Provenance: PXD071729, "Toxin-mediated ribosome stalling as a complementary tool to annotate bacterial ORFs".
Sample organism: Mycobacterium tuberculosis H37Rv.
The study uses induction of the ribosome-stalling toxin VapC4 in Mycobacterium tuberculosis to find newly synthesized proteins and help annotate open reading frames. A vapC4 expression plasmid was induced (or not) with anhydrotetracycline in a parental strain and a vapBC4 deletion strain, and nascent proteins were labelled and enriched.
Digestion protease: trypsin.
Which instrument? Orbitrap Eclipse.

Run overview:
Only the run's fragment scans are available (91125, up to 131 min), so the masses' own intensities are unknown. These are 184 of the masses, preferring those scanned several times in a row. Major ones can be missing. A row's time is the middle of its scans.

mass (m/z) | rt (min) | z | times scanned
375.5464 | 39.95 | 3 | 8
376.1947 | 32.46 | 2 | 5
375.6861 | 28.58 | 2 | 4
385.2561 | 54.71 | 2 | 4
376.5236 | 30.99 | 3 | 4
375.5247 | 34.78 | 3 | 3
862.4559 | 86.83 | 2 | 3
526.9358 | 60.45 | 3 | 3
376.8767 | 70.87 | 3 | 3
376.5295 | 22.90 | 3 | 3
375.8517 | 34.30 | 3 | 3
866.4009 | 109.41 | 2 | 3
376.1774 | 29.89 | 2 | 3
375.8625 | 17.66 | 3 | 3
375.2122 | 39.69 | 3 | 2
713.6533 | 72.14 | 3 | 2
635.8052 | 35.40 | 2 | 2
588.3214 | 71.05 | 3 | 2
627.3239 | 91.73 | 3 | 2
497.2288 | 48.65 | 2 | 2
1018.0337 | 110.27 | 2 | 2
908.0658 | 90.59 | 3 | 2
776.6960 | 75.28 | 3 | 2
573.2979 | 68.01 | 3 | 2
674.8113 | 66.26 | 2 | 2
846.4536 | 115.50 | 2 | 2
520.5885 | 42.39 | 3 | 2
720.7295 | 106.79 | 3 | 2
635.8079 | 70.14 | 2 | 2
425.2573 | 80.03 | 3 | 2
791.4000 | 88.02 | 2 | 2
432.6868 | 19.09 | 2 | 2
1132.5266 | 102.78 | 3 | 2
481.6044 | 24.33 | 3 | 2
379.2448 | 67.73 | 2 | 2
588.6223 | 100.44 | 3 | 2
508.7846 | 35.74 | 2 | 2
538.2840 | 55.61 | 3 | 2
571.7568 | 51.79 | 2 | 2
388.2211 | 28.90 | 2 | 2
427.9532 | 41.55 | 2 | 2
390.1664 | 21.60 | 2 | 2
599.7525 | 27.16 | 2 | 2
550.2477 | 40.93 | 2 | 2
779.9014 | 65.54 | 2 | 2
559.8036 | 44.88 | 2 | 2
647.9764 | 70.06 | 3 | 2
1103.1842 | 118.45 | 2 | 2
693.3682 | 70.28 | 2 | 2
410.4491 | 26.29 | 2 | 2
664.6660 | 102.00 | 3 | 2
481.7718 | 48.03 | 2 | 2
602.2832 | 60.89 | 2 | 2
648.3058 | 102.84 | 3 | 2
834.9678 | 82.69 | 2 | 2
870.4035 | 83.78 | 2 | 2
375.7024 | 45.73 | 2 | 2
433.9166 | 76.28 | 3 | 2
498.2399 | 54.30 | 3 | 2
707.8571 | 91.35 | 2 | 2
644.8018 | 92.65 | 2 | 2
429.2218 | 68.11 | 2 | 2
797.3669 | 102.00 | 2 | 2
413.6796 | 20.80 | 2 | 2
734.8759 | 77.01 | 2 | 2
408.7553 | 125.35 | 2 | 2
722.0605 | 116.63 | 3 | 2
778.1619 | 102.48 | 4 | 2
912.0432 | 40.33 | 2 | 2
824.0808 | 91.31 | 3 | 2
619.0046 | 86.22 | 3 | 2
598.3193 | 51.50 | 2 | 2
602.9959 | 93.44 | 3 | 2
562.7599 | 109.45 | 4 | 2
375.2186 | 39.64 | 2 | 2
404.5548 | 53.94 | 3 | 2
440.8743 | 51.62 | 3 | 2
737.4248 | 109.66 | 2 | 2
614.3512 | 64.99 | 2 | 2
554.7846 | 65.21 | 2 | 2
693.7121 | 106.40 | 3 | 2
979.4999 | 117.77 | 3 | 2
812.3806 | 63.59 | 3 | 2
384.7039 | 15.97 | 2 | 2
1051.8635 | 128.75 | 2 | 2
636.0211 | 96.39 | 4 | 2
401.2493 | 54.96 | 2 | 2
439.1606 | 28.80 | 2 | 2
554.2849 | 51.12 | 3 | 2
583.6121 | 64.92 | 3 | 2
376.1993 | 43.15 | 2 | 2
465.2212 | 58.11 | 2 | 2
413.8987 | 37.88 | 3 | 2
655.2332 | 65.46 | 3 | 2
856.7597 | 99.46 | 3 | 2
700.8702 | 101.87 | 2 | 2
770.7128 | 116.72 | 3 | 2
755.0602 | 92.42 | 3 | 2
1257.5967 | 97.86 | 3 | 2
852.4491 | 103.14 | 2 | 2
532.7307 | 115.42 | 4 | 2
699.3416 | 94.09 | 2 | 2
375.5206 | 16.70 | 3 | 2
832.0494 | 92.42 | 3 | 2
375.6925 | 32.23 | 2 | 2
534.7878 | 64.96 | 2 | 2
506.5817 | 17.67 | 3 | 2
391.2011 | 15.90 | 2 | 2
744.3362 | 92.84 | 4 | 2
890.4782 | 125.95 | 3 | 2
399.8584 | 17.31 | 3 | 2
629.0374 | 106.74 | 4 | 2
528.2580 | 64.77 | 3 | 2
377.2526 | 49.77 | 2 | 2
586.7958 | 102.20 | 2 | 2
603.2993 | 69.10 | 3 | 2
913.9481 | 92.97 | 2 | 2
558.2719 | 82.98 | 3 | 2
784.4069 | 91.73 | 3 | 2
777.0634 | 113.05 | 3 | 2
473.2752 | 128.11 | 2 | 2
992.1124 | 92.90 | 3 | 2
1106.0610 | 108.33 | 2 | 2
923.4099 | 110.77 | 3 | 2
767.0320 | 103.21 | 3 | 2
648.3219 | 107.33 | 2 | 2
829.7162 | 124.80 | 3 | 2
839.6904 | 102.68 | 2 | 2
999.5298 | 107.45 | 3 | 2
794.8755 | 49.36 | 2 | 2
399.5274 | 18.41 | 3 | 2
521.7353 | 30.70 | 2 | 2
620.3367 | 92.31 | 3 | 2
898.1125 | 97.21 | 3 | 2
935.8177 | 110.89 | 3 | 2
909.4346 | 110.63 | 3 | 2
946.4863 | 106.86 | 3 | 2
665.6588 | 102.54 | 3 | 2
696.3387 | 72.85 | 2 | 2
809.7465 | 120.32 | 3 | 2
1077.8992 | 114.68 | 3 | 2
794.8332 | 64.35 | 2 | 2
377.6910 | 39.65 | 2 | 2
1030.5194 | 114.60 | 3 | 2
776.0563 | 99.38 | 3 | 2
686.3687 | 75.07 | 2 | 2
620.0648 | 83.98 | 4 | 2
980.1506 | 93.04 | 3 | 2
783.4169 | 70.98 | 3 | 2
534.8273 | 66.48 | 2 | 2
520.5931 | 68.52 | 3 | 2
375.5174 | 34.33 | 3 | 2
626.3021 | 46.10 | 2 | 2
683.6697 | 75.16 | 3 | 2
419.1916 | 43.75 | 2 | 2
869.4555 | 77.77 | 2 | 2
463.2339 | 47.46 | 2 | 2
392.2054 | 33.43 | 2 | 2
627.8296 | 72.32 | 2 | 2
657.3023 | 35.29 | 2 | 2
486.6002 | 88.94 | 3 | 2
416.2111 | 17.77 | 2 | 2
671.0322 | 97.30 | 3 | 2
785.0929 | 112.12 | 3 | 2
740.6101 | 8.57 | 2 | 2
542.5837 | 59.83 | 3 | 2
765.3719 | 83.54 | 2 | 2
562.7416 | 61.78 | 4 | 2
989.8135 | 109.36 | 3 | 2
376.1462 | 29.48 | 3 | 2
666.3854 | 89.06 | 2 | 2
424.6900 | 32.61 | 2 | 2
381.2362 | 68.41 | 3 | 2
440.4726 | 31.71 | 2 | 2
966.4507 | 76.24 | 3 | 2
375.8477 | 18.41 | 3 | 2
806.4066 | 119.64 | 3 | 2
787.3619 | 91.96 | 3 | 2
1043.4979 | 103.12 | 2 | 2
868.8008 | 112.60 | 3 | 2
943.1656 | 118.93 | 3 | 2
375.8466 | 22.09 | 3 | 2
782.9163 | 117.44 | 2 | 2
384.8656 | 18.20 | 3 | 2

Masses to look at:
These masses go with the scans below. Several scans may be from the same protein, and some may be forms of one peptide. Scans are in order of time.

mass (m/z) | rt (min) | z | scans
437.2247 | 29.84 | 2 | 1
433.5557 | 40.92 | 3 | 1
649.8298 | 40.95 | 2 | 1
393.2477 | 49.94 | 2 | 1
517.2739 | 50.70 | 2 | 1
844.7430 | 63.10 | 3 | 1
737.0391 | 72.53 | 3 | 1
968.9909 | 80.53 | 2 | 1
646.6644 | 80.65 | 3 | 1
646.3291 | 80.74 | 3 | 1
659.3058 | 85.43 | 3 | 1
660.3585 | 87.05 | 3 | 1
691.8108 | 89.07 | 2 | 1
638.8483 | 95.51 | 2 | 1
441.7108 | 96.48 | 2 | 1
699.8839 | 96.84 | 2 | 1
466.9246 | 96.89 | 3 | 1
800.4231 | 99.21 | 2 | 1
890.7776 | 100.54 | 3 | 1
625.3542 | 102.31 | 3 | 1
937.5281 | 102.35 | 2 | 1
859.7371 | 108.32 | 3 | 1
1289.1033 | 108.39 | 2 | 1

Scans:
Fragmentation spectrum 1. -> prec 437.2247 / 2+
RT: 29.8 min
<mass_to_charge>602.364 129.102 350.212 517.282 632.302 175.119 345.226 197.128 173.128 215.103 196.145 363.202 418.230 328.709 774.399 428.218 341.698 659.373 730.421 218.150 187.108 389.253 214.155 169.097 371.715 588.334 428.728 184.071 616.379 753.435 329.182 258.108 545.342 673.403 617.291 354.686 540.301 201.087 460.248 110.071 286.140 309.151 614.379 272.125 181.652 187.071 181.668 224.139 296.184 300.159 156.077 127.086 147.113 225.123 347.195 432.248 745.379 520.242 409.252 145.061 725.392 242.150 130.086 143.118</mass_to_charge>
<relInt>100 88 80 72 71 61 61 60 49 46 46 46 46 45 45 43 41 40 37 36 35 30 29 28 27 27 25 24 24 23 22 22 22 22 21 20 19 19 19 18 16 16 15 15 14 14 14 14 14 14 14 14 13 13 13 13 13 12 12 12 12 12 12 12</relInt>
Proposed sequence: QLDGDAVR
Reliability: 0.99
Peak assignments:
| m/z | ion |
|---|---|
| 175.119 | y1 +R |
| 345.226 | y3 +AV |
| 460.248 | y4 +D |
| 517.282 | y5 +G |
| 632.302 | y6 +D |
| 745.379 | y7 +L |
| 242.150 | b2 +QL |
| 224.139 | b2-H2O |
| 225.123 | b2-NH3 |
| 214.155 | a2 |
| 329.182 | a3 |
| 428.218 | precursor-H2O^2 |
Looks chimeric with: VDAAVAEAK (2+), giving y1 147.113, b2 215.103, y2 218.150, b3 286.140, y3 347.195, y4 418.230, y6 588.334, y7 659.373, y8 774.399

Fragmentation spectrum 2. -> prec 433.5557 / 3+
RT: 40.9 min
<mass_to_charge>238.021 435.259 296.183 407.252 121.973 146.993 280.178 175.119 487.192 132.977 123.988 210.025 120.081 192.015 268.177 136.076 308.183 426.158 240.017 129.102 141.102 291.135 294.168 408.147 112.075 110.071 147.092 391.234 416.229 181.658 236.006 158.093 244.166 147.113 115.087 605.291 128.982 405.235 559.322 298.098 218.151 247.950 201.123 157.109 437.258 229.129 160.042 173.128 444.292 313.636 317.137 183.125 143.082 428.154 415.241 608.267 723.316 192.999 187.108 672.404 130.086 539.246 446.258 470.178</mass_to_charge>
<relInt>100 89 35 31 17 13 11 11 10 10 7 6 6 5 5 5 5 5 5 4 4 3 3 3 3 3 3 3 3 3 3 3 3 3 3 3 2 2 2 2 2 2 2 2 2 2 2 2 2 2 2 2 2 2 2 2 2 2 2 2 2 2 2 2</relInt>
Proposed sequence: HC(+57.02)QLSQVEVAK
Reliability: 0.90
Peak assignments:
| m/z | ion |
|---|---|
| 147.113 | y1 +K |
| 218.151 | y2 +A |
| 446.258 | y4 +EV |
| 437.258 | y8^2 |
| 298.098 | b2 +HC(+57.02) |
| 426.158 | b3 +Q |
| 539.246 | b4 +L |
| 313.636 | b5^2 +S |
| 129.102 | y1-H2O |
| 130.086 | y1-NH3 |
| 201.123 | y2-NH3 |
| 408.147 | b3-H2O |
| 608.267 | b5-H2O |
| 110.071 | Imm-H |

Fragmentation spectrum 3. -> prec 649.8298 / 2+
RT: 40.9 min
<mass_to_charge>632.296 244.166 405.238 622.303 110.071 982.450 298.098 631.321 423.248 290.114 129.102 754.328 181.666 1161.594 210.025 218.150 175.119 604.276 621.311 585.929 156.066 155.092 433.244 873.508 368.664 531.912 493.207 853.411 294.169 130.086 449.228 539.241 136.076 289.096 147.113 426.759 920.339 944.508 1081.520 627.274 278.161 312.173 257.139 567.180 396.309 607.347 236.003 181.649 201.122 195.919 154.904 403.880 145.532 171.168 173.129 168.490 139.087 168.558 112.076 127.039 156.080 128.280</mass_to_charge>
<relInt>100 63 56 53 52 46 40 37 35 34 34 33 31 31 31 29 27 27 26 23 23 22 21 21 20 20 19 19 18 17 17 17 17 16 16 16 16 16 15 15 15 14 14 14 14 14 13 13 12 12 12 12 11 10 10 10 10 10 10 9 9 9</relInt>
The same neutral mass as scan 2, at another charge and at about the same time. The peaks in common include that scan's b2, b4, y1 and y2.
Proposed sequence: HC(+57.02)QLSQVEVAK
Reliability: 0.99
Peak assignments:
| m/z | ion |
|---|---|
| 147.113 | y1 +K |
| 218.150 | y2 +A |
| 873.508 | y8 |
| 1161.594 | y10 +C(+57.02)Q |
| 298.098 | b2 +HC(+57.02) |
| 539.241 | b4 +QL |
| 754.328 | b6 +SQ |
| 853.411 | b7 +V |
| 982.450 | b8 +E |
| 1081.520 | b9 +V |
| 129.102 | y1-H2O |
| 130.086 | y1-NH3 |
| 201.122 | y2-NH3 |
| 368.664 | b6-H2O^2 |
| 110.071 | Imm-H |

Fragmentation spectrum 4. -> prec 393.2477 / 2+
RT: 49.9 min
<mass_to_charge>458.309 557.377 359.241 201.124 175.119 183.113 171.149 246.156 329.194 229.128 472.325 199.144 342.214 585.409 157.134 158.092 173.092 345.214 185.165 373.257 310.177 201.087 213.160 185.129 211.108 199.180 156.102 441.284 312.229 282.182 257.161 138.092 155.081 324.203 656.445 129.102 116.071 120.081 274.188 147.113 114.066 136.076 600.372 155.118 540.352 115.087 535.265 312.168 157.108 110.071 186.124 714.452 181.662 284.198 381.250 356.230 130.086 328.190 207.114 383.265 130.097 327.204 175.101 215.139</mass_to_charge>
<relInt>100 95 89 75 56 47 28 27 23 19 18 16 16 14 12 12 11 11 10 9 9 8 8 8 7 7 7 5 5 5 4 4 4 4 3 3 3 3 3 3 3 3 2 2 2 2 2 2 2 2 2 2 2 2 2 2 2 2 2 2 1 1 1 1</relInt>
Proposed sequence: AEIVVVR
Reliability: 0.95
Peak assignments:
| m/z | ion |
|---|---|
| 175.119 | y1 +R |
| 274.188 | y2 +V |
| 373.257 | y3 +V |
| 472.325 | y4 +V |
| 585.409 | y5 +I |
| 714.452 | y6 +E |
| 201.087 | b2 +AE |
| 157.108 | y1-H2O |
| 158.092 | y1-NH3 |
| 257.161 | y2-NH3 |
| 356.230 | y3-NH3 |
| 173.092 | a2 |
Looks chimeric with: EVVVLAR (2+), giving y2 246.156, b3 328.190, y3 359.241, y4 458.309, y5 557.377, y6 656.445

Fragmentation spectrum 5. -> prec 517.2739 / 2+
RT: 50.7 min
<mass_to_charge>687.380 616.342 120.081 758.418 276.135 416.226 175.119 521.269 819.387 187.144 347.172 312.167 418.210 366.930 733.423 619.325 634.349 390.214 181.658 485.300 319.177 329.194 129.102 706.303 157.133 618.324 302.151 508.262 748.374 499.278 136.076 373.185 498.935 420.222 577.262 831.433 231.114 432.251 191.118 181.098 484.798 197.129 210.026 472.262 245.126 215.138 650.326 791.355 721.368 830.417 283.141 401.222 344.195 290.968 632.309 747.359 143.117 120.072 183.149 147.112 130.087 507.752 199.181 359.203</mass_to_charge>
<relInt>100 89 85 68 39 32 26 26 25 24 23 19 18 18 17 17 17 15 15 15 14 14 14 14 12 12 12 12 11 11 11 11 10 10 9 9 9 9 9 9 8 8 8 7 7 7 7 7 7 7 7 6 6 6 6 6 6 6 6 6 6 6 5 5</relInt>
Proposed sequence: AGFAAVTSPGR
Reliability: 0.99
Peak assignments:
| m/z | ion |
|---|---|
| 175.119 | y1 +R |
| 329.194 | y3 +PG |
| 416.226 | y4 +S |
| 616.342 | y6 +VT |
| 687.380 | y7 +A |
| 344.195 | y7^2 |
| 758.418 | y8 +A |
| 276.135 | b3 +AGF |
| 347.172 | b4 +A |
| 418.210 | b5 +A |
| 618.324 | b7 +VT |
| 312.167 | y3-NH3 |
| 319.177 | a4 |
| 390.214 | a5 |
| 120.081 | Imm-F |

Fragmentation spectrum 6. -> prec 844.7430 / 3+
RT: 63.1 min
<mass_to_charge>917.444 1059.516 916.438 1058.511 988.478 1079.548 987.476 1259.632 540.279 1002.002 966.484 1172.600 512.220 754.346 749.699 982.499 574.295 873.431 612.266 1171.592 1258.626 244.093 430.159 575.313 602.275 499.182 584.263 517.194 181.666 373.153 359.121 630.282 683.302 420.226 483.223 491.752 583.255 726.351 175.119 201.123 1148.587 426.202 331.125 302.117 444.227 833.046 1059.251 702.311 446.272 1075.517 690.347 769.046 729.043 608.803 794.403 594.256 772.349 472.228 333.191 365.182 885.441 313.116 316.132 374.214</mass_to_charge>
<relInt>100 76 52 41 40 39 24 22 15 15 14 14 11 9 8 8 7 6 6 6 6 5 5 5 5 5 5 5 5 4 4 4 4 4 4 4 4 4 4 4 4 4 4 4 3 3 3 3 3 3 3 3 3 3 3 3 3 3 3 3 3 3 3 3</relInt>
Proposed sequence: EVGPM(+15.99)AVSSANISGHPPPVDAEQAR
Reliability: 0.99
Peak assignments:
| m/z | ion |
|---|---|
| 175.119 | y1 +R |
| 374.214 | y3 +QA |
| 574.295 | y5 +AE |
| 885.441 | y8 +PVD |
| 982.499 | y9 +P |
| 491.752 | y9^2 |
| 1079.548 | y10 +P |
| 540.279 | y10^2 |
| 608.803 | y11^2 +H |
| 794.403 | y15^2 |
| 873.431 | y17^2 +SA |
| 966.484 | y19^2 +VS |
| 1002.002 | y20^2 +A |
| 1075.517 | y21^2 +M(+15.99) |
| 749.699 | y22^3 +P |
| 365.182 | b4-H2O |
| 512.220 | b5-H2O |
| 583.255 | b6-H2O |
| 201.123 | a2 |
| 302.117 | internal GPM(+15.99) |
| 316.132 | internal PM(+15.99)A |
| 373.153 | internal GPM(+15.99)A |
Looks chimeric with: ADGGESIAAPEDELASR (2+), giving b3 244.093, y3 333.191, b5 430.159, y4 446.272, y5 575.313, y6 690.347, b9 772.349, y8 916.438, y9 987.476, y10 1058.511, y11 1171.592, y12 1258.626

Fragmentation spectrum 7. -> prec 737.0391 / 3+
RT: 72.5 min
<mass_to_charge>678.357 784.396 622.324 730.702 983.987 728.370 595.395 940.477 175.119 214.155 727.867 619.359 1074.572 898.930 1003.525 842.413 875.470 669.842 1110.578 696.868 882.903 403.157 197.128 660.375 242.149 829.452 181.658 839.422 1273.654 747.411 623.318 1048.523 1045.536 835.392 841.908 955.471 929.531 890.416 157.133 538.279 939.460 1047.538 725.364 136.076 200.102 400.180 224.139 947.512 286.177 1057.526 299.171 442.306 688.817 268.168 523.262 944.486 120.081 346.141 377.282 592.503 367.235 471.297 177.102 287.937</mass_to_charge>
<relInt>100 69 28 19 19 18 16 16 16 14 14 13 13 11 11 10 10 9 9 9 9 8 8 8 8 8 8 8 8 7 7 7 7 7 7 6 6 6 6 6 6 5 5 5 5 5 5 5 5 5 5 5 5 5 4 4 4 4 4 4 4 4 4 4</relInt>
Proposed sequence: QLGLNDPDPALNNADTIRDR picked at isotope +1
Reliability: 0.90
Peak assignments:
| m/z | ion |
|---|---|
| 175.119 | y1 +R |
| 660.375 | y5 |
| 678.357 | y12^2 |
| 784.396 | y14^2 +PD |
| 841.908 | y15^2 +D |
| 898.930 | y16^2 +N |
| 955.471 | y17^2 +L |
| 983.987 | y18^2 +G |
| 242.149 | b2 +QL |
| 299.171 | b3 +G |
| 669.842 | y12-NH3^2 |
| 890.416 | y16-NH3^2 |
| 224.139 | b2-H2O |
| 623.318 | b6-H2O |
| 835.392 | b8-H2O |
| 214.155 | a2 |
| 730.702 | precursor-H2O^3 |
| 400.180 | internal GLND |
| 842.413 | y15^2 isotope |

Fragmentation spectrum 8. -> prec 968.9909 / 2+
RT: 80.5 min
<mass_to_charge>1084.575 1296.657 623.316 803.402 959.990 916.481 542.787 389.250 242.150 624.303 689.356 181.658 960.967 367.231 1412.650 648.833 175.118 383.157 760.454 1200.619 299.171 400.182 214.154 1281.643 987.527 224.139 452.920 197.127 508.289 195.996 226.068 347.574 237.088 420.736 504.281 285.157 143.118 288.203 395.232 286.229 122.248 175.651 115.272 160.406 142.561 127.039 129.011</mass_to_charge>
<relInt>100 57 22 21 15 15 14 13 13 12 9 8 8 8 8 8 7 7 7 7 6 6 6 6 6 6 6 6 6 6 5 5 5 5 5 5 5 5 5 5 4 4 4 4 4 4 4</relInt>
Proposed sequence: QLGLNDPDPALNNADTIR
Reliability: 0.99
Peak assignments:
| m/z | ion |
|---|---|
| 175.118 | y1 +R |
| 288.203 | y2 +I |
| 389.250 | y3 +T |
| 504.281 | y4 +D |
| 689.356 | y6 +NA |
| 803.402 | y7 +N |
| 916.481 | y8 +L |
| 987.527 | y9 +A |
| 1084.575 | y10 +P |
| 542.787 | y10^2 |
| 1296.657 | y12 +PD |
| 648.833 | y12^2 |
| 242.150 | b2 +QL |
| 299.171 | b3 +G |
| 224.139 | b2-H2O |
| 395.232 | b4-NH3 |
| 508.289 | b5-H2O |
| 623.316 | b6-H2O |
| 624.303 | b6-NH3 |
| 214.154 | a2 |
| 959.990 | precursor-H2O^2 |
| 285.157 | internal GLN |
| 400.182 | internal GLND |

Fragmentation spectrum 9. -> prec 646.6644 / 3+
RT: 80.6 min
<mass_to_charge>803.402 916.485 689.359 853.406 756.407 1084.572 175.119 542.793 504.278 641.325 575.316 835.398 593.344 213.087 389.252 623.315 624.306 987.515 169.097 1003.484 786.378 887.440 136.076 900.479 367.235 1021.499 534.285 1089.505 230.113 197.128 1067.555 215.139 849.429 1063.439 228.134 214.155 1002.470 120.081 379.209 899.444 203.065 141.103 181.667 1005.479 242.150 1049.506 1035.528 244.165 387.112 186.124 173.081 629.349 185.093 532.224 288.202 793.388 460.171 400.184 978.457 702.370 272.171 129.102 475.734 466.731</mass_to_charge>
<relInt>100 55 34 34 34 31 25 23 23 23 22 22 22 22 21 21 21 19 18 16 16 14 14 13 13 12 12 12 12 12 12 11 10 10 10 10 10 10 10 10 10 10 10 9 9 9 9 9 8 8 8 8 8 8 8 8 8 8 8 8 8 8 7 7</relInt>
Proposed sequence: QLGLNDPDPALNNADTIR picked at isotope +1
Reliability: 0.99
Peak assignments:
| m/z | ion |
|---|---|
| 175.119 | y1 +R |
| 288.202 | y2 +I |
| 389.252 | y3 +T |
| 504.278 | y4 +D |
| 575.316 | y5 +A |
| 689.359 | y6 +N |
| 803.402 | y7 +N |
| 916.485 | y8 +L |
| 987.515 | y9 +A |
| 1084.572 | y10 +P |
| 542.793 | y10^2 |
| 242.150 | b2 +QL |
| 641.325 | b6 |
| 853.406 | b8 +PD |
| 1021.499 | b10 +PA |
| 186.124 | y3-H2O^2 |
| 786.378 | y7-NH3 |
| 1067.555 | y10-NH3 |
| 623.315 | b6-H2O |
| 624.306 | b6-NH3 |
| 835.398 | b8-H2O |
| 1003.484 | b10-H2O |
| 214.155 | a2 |
| 141.103 | internal PA-CO |
| 169.097 | internal PA |
| 185.093 | internal DP-CO |
| 197.128 | internal TI-H2O |
| 213.087 | internal DP |
| 215.139 | internal TI |
| 228.134 | internal LN |
| 400.184 | internal GLND |

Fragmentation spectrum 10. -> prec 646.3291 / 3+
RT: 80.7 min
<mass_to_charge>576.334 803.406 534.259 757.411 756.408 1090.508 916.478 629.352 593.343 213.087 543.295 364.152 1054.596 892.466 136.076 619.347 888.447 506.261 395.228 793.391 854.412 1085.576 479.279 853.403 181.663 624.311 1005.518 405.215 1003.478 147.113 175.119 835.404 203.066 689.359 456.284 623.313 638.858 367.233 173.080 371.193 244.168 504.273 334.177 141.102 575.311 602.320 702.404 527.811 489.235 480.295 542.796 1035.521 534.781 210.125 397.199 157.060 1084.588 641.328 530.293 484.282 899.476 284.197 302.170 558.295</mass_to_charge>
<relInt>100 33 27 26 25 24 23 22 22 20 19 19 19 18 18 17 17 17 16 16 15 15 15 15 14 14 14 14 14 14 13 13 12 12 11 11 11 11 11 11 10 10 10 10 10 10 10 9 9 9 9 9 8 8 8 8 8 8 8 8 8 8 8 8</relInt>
The same neutral mass as scan 8, in a different charge state and at about the same time. Shared peaks include scan 8's y1, y4, y6, y7, y8, y10 and y10^2.
Proposed sequence: QLGLNDPDPALNNADTIR
Reliability: 0.90
Peak assignments:
| m/z | ion |
|---|---|
| 175.119 | y1 +R |
| 504.273 | y4 +DTI |
| 575.311 | y5 +A |
| 689.359 | y6 +N |
| 803.406 | y7 +N |
| 916.478 | y8 +L |
| 1084.588 | y10 +PA |
| 542.796 | y10^2 |
| 641.328 | b6 |
| 853.403 | b8 +PD |
| 558.295 | y5-NH3 |
| 899.476 | y8-NH3 |
| 395.228 | b4-NH3 |
| 623.313 | b6-H2O |
| 835.404 | b8-H2O |
| 1003.478 | b10-H2O |
| 284.197 | internal LGL |
| 854.412 | b8 isotope |

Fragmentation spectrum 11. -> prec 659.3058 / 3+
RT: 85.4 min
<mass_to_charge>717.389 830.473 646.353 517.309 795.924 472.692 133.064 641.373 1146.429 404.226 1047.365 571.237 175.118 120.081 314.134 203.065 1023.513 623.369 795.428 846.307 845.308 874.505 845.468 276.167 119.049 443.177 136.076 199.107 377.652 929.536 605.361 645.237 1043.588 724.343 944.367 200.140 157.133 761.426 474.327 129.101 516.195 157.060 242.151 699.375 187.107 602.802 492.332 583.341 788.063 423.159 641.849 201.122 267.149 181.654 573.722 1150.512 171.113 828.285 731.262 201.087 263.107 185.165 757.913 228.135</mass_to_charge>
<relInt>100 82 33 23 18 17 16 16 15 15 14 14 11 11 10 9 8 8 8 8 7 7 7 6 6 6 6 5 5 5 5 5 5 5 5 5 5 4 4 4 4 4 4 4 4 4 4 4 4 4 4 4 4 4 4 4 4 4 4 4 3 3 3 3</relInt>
Proposed sequence: SDPTDEQC(+57.02)NVLAELQTR
Reliability: 0.99
Peak assignments:
| m/z | ion |
|---|---|
| 175.118 | y1 +R |
| 276.167 | y2 +T |
| 404.226 | y3 +Q |
| 517.309 | y4 +L |
| 646.353 | y5 +E |
| 717.389 | y6 +A |
| 830.473 | y7 +L |
| 929.536 | y8 +V |
| 1043.588 | y9 +N |
| 203.065 | b2 +SD |
| 516.195 | b5 +PTD |
| 645.237 | b6 +E |
| 1047.365 | b9 +QC(+57.02)N |
| 1146.429 | b10 +V |
| 699.375 | y6-H2O |
| 171.113 | internal PT-CO |
| 199.107 | internal PT |
| 201.087 | internal AE |
| 242.151 | internal LQ |
| 314.134 | internal DPT |
| 443.177 | internal PTDE |
| 571.237 | internal PTDEQ |
| 731.262 | internal PTDEQC(+57.02) |

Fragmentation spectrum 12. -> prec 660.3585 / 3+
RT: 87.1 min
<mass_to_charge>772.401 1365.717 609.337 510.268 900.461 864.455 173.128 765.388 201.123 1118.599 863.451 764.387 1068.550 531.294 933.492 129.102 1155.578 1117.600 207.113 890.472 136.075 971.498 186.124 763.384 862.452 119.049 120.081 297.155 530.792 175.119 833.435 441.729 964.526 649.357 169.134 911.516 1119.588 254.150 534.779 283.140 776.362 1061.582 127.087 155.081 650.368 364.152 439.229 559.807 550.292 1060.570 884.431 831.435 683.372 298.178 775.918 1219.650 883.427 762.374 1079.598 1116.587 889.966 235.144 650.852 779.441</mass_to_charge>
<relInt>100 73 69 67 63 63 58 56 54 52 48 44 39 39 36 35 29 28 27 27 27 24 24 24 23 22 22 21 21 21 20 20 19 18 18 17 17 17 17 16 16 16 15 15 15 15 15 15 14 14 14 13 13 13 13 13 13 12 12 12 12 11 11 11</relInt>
Proposed sequence: ISIDGKPISPAQYVATYR
Reliability: 0.99
Peak assignments:
| m/z | ion |
|---|---|
| 175.119 | y1 +R |
| 439.229 | y3 +TY |
| 510.268 | y4 +A |
| 609.337 | y5 +V |
| 772.401 | y6 +Y |
| 900.461 | y7 +Q |
| 971.498 | y8 +A |
| 1068.550 | y9 +P |
| 534.779 | y9^2 |
| 1155.578 | y10 +S |
| 1365.717 | y12 +PI |
| 683.372 | y12^2 |
| 775.918 | y14^2 +GK |
| 833.435 | y15^2 +D |
| 889.966 | y16^2 +I |
| 933.492 | y17^2 +S |
| 201.123 | b2 +IS |
| 911.516 | b9 |
| 1079.598 | b11 +PA |
| 883.427 | y7-NH3 |
| 441.729 | y7-H2O^2 |
| 173.128 | a2 |
| 186.124 | internal GK |
| 297.155 | internal PAQ |
| 298.178 | internal PIS |
| 136.075 | Imm-Y |
| 884.431 | y7-NH3 isotope |

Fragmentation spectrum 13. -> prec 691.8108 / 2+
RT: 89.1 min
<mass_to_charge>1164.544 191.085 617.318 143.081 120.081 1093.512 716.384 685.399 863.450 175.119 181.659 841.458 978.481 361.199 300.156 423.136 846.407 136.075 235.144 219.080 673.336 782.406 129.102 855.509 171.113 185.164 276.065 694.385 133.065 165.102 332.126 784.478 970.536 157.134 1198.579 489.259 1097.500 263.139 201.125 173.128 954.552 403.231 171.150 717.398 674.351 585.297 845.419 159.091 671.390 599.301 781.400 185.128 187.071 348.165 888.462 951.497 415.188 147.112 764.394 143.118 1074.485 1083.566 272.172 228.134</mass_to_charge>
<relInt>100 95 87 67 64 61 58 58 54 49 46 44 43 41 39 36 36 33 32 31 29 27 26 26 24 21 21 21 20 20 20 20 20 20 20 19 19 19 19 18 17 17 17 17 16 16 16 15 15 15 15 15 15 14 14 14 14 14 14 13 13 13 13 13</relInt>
Proposed sequence: SMADDFVQQWR
Reliability: 0.99
Peak assignments:
| m/z | ion |
|---|---|
| 175.119 | y1 +R |
| 361.199 | y2 +W |
| 489.259 | y3 +Q |
| 617.318 | y4 +Q |
| 716.384 | y5 +V |
| 863.450 | y6 +F |
| 978.481 | y7 +D |
| 1093.512 | y8 +D |
| 1164.544 | y9 +A |
| 219.080 | b2 +SM |
| 599.301 | y4-H2O |
| 191.085 | a2 |
| 120.081 | Imm-F |
| 159.091 | Imm-W |

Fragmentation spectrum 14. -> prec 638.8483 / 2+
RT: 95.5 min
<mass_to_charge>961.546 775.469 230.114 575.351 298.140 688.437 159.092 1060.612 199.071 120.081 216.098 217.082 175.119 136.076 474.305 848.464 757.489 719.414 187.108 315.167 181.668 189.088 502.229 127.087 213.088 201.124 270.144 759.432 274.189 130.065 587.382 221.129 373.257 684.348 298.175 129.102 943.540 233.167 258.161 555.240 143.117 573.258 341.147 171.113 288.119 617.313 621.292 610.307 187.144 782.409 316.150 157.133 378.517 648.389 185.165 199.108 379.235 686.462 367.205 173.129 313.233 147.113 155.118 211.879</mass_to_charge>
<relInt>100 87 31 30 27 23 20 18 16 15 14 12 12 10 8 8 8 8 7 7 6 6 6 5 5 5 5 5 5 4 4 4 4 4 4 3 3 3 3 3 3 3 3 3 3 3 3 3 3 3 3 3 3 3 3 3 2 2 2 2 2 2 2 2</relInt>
Proposed sequence: DTVWSITTVVR
Reliability: 0.99
Peak assignments:
| m/z | ion |
|---|---|
| 175.119 | y1 +R |
| 274.189 | y2 +V |
| 373.257 | y3 +V |
| 474.305 | y4 +T |
| 575.351 | y5 +T |
| 688.437 | y6 +I |
| 775.469 | y7 +S |
| 961.546 | y8 +W |
| 1060.612 | y9 +V |
| 217.082 | b2 +DT |
| 316.150 | b3 +V |
| 502.229 | b4 +W |
| 379.235 | y7-H2O^2 |
| 943.540 | y8-H2O |
| 199.071 | b2-H2O |
| 298.140 | b3-H2O |
| 189.088 | a2 |
| 173.129 | internal TV-CO |
| 201.124 | internal TV |
| 159.092 | Imm-W |

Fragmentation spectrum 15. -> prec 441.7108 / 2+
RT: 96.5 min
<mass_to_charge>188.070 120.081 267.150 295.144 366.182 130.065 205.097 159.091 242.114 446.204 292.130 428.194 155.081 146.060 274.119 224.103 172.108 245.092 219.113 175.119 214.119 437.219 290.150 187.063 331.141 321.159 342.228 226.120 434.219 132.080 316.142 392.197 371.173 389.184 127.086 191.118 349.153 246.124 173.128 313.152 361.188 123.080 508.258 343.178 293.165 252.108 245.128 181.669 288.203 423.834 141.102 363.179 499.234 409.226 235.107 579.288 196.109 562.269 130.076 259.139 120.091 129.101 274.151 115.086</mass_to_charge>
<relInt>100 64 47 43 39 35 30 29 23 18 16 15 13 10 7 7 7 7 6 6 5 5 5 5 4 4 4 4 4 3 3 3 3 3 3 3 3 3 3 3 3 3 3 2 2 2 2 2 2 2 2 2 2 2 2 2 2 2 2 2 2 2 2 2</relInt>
Proposed sequence: (+42.01)-M(+15.99)AKGFDR
Reliability: 0.90
Peak assignments:
| m/z | ion |
|---|---|
| 175.119 | y1 +R |
| 290.150 | y2 +D |
| 437.219 | y3 +F |
| 389.184 | b3 +(+42.01)-M(+15.99)AK |
| 446.204 | b4 +G |
| 371.173 | b3-H2O |
| 428.194 | b4-H2O |
| 361.188 | a3 |
| 120.081 | Imm-F |

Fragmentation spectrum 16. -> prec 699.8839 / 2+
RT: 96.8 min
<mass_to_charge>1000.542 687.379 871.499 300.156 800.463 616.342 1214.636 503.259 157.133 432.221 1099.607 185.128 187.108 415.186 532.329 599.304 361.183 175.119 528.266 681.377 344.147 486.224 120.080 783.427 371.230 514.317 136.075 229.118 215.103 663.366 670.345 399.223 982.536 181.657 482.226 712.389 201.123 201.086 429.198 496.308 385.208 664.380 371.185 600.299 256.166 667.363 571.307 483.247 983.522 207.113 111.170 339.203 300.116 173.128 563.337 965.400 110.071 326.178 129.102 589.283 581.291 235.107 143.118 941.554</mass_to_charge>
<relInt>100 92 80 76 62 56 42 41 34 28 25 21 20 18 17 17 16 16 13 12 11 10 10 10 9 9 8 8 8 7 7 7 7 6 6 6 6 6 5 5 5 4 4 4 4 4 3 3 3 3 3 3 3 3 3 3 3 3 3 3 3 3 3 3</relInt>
Proposed sequence: ALDVEALALAAGER
Reliability: 0.99
Peak assignments:
| m/z | ion |
|---|---|
| 175.119 | y1 +R |
| 361.183 | y3 +GE |
| 432.221 | y4 +A |
| 503.259 | y5 +A |
| 616.342 | y6 +L |
| 687.379 | y7 +A |
| 800.463 | y8 +L |
| 871.499 | y9 +A |
| 1000.542 | y10 +E |
| 1099.607 | y11 +V |
| 1214.636 | y12 +D |
| 185.128 | b2 +AL |
| 300.156 | b3 +D |
| 399.223 | b4 +V |
| 528.266 | b5 +E |
| 599.304 | b6 +A |
| 712.389 | b7 +L |
| 783.427 | b8 +A |
| 982.536 | y10-H2O |
| 983.522 | y10-NH3 |
| 581.291 | b6-H2O |
| 157.133 | a2 |
| 371.230 | a4 |
| 571.307 | a6 |
| 187.108 | internal DV-CO |
| 201.086 | internal EA |
| 201.123 | internal LD-CO |
| 215.103 | internal DV |
| 229.118 | internal LD |
| 256.166 | internal ALA |
| 344.147 | internal DVE |
| 385.208 | internal EALA |
| 415.186 | internal DVEA |

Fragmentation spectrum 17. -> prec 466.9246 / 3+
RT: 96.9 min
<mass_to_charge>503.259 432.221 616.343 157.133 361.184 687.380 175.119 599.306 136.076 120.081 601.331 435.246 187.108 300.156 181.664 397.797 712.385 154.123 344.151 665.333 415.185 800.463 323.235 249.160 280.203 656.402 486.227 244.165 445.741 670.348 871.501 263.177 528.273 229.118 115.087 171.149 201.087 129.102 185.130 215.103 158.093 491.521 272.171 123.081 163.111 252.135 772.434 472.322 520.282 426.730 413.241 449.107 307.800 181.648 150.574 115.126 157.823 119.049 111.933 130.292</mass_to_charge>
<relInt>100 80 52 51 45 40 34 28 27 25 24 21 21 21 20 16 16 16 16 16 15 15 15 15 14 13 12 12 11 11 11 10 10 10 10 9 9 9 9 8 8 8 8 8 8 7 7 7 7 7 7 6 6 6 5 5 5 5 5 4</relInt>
Same neutral mass as scan 16, in a different charge state and at about the same time. The peaks in common include scan 16's y1, y3, y4, y5, y6, y7, y8 and y9.
Proposed sequence: ALDVEALALAAGER
Reliability: 0.99
Peak assignments:
| m/z | ion |
|---|---|
| 175.119 | y1 +R |
| 361.184 | y3 +GE |
| 432.221 | y4 +A |
| 503.259 | y5 +A |
| 252.135 | y5^2 |
| 616.343 | y6 +L |
| 687.380 | y7 +A |
| 800.463 | y8 +L |
| 871.501 | y9 +A |
| 185.130 | b2 +AL |
| 300.156 | b3 +D |
| 528.273 | b5 +VE |
| 599.306 | b6 +A |
| 712.385 | b7 +L |
| 158.093 | y1-NH3 |
| 486.227 | y5-NH3 |
| 670.348 | y7-NH3 |
| 157.133 | a2 |
| 187.108 | internal DV-CO |
| 201.087 | internal EA |
| 215.103 | internal DV |
| 229.118 | internal LD |
| 413.241 | internal VEAL |
| 415.185 | internal DVEA |

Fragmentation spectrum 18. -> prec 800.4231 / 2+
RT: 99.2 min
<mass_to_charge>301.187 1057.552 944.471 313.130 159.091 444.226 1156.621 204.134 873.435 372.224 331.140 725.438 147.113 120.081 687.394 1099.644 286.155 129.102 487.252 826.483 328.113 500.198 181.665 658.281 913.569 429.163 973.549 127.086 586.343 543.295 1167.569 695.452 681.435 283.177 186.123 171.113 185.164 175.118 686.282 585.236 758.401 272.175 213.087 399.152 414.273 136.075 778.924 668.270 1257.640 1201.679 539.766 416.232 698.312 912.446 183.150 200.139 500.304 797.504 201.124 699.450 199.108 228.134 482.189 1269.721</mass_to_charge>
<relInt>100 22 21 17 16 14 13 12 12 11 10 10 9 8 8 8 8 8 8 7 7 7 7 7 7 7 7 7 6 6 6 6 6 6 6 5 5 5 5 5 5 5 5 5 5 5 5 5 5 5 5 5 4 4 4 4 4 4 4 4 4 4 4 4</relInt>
Proposed sequence: GSWLVLADATVDAPGK
Reliability: 0.99
Peak assignments:
| m/z | ion |
|---|---|
| 147.113 | y1 +K |
| 204.134 | y2 +G |
| 301.187 | y3 +P |
| 372.224 | y4 +A |
| 487.252 | y5 +D |
| 758.401 | y8 +ATV |
| 873.435 | y9 +D |
| 944.471 | y10 +A |
| 1057.552 | y11 +L |
| 1156.621 | y12 +V |
| 1269.721 | y13 +L |
| 331.140 | b3 +GSW |
| 444.226 | b4 +L |
| 543.295 | b5 +V |
| 129.102 | y1-H2O |
| 186.123 | y2-H2O |
| 283.177 | y3-H2O |
| 313.130 | b3-H2O |
| 416.232 | a4 |
| 201.124 | internal TV |
| 159.091 | Imm-W |

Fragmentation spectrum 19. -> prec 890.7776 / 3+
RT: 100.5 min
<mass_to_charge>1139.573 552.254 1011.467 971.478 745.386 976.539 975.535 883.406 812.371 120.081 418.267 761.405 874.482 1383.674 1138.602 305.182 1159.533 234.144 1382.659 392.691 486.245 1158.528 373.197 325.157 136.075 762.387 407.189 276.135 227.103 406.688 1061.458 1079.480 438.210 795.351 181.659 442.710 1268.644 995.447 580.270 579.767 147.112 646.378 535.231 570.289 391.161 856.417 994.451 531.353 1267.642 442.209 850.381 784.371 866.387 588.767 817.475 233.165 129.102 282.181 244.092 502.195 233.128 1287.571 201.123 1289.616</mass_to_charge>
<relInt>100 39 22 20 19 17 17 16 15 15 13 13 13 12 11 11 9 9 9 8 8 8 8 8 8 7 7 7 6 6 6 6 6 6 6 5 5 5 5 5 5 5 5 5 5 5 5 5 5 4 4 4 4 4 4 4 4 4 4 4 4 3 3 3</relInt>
Proposed sequence: IFDAEWTESPIAAVPAPEPAAETTR picked at isotope +1
Reliability: 0.60
Peak assignments:
| m/z | ion |
|---|---|
| 745.386 | y7 |
| 373.197 | y7^2 |
| 971.478 | y9 +PE |
| 486.245 | y9^2 |
| 1139.573 | y11 +PA |
| 570.289 | y11^2 |
| 1079.480 | b9 |
| 1289.616 | b11 +PI |
| 856.417 | y8-H2O |
| 1061.458 | b9-H2O |
| 233.165 | a2 |
| 282.181 | internal PIA |
| 502.195 | internal DAEW |
| 120.081 | Imm-F |

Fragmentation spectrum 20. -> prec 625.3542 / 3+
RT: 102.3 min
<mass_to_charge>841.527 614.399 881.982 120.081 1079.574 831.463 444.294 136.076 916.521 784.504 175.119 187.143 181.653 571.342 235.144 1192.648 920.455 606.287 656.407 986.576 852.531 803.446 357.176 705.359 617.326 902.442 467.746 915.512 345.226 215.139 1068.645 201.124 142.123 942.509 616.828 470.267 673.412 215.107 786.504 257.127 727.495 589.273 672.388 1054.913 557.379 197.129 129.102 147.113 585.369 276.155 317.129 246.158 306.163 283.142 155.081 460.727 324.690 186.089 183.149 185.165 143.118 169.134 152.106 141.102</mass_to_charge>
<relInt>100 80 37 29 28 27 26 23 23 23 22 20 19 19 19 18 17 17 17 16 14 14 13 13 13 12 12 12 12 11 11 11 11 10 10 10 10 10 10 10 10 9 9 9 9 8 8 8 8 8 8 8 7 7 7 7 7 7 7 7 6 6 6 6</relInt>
Proposed sequence: QGASYVVTGGLGGLGLVVAR
Reliability: 0.99
Peak assignments:
| m/z | ion |
|---|---|
| 175.119 | y1 +R |
| 246.158 | y2 +A |
| 345.226 | y3 +V |
| 444.294 | y4 +V |
| 557.379 | y5 +L |
| 614.399 | y6 +G |
| 727.495 | y7 +L |
| 784.504 | y8 +G |
| 841.527 | y9 +G |
| 1068.645 | y12 +GGL |
| 186.089 | b2 +QG |
| 257.127 | b3 +A |
| 606.287 | b6 +SYV |
| 705.359 | b7 +V |
| 920.455 | b10 +TGG |
| 589.273 | b6-NH3 |
| 902.442 | b10-H2O |
| 201.124 | internal VT |
| 136.076 | Imm-Y |

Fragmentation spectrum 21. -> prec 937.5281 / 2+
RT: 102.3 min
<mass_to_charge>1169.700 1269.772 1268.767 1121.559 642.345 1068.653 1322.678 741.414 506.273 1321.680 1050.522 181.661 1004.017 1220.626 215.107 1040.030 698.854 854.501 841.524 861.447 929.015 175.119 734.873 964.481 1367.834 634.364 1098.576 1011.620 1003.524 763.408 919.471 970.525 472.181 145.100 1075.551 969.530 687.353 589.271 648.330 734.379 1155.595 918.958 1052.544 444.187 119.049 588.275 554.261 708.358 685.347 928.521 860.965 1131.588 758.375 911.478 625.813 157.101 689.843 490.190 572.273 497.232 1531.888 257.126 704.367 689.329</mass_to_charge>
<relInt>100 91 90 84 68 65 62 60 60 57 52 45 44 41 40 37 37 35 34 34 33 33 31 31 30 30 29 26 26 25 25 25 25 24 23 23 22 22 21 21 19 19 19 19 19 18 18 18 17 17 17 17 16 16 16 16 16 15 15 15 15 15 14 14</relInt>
The same neutral mass as scan 20, in a different charge state and at about the same time. Shared peaks include that scan's b3, y1, y9 and y12.
Proposed sequence: QGASYVVTGGLGGLGLVVAR
Reliability: 0.90
Peak assignments:
| m/z | ion |
|---|---|
| 175.119 | y1 +R |
| 841.524 | y9 |
| 1068.653 | y12 +GGL |
| 1169.700 | y13 +T |
| 1268.767 | y14 +V |
| 1367.834 | y15 +V |
| 257.126 | b3 +QGA |
| 490.190 | b5-NH3 |
| 588.275 | b6-H2O |
| 928.521 | precursor-H2O^2 |
| 929.015 | precursor-NH3^2 |
| 1269.772 | y14 isotope |
Looks chimeric with: KGDEVIVLDEGSATALAAGLDGTQLTVASAEEKPYAR (4+), giving y4 506.273, y5 634.364, b6 642.345, b7 741.414, y6 763.408, b8 854.501, b9 969.530, y9 1050.522, y10 1121.559, b11 1155.595, y11 1220.626, y12 1321.680

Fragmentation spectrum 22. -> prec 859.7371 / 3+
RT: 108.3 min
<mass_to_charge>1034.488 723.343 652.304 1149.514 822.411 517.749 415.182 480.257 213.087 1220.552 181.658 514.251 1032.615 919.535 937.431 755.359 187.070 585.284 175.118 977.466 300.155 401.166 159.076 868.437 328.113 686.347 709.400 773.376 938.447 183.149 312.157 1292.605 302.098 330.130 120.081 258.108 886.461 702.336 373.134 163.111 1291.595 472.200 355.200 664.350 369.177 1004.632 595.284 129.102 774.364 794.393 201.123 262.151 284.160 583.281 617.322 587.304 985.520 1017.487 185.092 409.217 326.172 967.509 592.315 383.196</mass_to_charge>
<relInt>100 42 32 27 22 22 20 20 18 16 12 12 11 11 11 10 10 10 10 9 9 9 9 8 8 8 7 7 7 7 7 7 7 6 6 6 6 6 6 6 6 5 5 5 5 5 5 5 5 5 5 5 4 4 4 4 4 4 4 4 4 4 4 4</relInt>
Proposed sequence: DAIDVATSLVDDAAADPDVAGDAFSR
Reliability: 0.99
Peak assignments:
| m/z | ion |
|---|---|
| 175.118 | y1 +R |
| 262.151 | y2 +S |
| 409.217 | y3 +F |
| 480.257 | y4 +A |
| 595.284 | y5 +D |
| 652.304 | y6 +G |
| 723.343 | y7 +A |
| 822.411 | y8 +V |
| 937.431 | y9 +D |
| 1034.488 | y10 +P |
| 517.749 | y10^2 |
| 1149.514 | y11 +D |
| 1220.552 | y12 +A |
| 1291.595 | y13 +A |
| 187.070 | b2 +DA |
| 300.155 | b3 +I |
| 415.182 | b4 +D |
| 514.251 | b5 +V |
| 585.284 | b6 +A |
| 773.376 | b8 +TS |
| 886.461 | b9 +L |
| 985.520 | b10 +V |
| 755.359 | b8-H2O |
| 868.437 | b9-H2O |
| 967.509 | b10-H2O |
| 159.076 | a2 |
| 185.092 | internal DP-CO |
| 201.123 | internal SL |
| 213.087 | internal DP |
| 258.108 | internal DAA |
| 302.098 | internal DDA |
| 312.157 | internal PDV |
| 328.113 | internal DPD |
| 330.130 | internal VDD |
| 373.134 | internal DDAA |
| 383.196 | internal PDVA |
| 401.166 | internal VDDA |
| 120.081 | Imm-F |
| 1292.605 | y13 isotope |

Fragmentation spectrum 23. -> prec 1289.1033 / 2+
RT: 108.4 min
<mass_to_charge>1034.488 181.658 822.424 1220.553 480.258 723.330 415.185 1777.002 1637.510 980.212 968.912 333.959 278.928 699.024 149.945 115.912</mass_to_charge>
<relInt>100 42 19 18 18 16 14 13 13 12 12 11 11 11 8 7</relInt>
Same neutral mass as scan 22, in a different charge state and at about the same time. Recurring here: scan 22's b4, y4, y7, y8, y10 and y12.
Proposed sequence: DAIDVATSLVDDAAADPDVAGDAFSR
Reliability: 0.60
Peak assignments:
| m/z | ion |
|---|---|
| 480.258 | y4 |
| 723.330 | y7 +AGD |
| 822.424 | y8 +V |
| 1034.488 | y10 +PD |
| 1220.553 | y12 +AD |
| 415.185 | b4 |

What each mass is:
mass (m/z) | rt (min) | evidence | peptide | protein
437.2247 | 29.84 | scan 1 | QLDGDAVR | folC
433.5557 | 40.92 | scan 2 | HC(+57.02)QLSQVEVAK | higA1
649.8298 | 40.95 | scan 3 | HC(+57.02)QLSQVEVAK | higA1
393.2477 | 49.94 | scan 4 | AEIVVVR | ppsD
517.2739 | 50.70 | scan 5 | AGFAAVTSPGR | folC
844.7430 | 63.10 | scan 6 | EVGPM(+15.99)AVSSANISGHPPPVDAEQAR | Rv1301
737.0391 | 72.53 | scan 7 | QLGLNDPDPALNNADTIRDR picked at isotope +1 | ppsD
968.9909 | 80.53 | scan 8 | QLGLNDPDPALNNADTIR | ppsD
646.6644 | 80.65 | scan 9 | QLGLNDPDPALNNADTIR picked at isotope +1 | ppsD
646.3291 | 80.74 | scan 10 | QLGLNDPDPALNNADTIR | ppsD
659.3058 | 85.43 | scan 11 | SDPTDEQC(+57.02)NVLAELQTR | ppsD
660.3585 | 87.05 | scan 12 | ISIDGKPISPAQYVATYR | folC
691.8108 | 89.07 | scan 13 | SMADDFVQQWR | ppsD
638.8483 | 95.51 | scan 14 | DTVWSITTVVR | ppsD
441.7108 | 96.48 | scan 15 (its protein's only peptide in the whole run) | (+42.01)-M(+15.99)AKGFDR | Uncharacterized protein (A0AB73YCS4) (rests on one peptide)
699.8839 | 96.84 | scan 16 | ALDVEALALAAGER | folC
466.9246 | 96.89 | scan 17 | ALDVEALALAAGER | folC
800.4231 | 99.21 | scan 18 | GSWLVLADATVDAPGK | ppsD
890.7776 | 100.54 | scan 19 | IFDAEWTESPIAAVPAPEPAAETTR picked at isotope +1 (uncertain) | ppsD, if the peptide is right
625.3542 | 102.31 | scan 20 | QGASYVVTGGLGGLGLVVAR | ppsD
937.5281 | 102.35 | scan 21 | QGASYVVTGGLGGLGLVVAR | ppsD
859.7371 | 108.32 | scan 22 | DAIDVATSLVDDAAADPDVAGDAFSR | folC
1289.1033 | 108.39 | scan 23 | DAIDVATSLVDDAAADPDVAGDAFSR (uncertain) | folC, if the peptide is right

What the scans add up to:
- Scans 1, 5, 12, 16, 17 and 22: 5 peptides of Dihydrofolate synthase/folylpolyglutamate synthase (folC, I6Y0R5). These scans cover residues 108-125, 320-338, 411-424 and 438-463 of its 487 residues. Scan 23 may belong here too.
- Scans 4, 7, 8, 9, 10, 11, 13, 14, 18, 20 and 21: 8 peptides of Phenolphthiocerol/phthiocerol polyketide synthase subunit D (ppsD, P9WQE3). These scans cover residues 1230-1245, 1250-1260, 1315-1325, 1437-1456, 1472-1495 and 1784-1803 of its 1827 residues. Scan 19 may belong here too.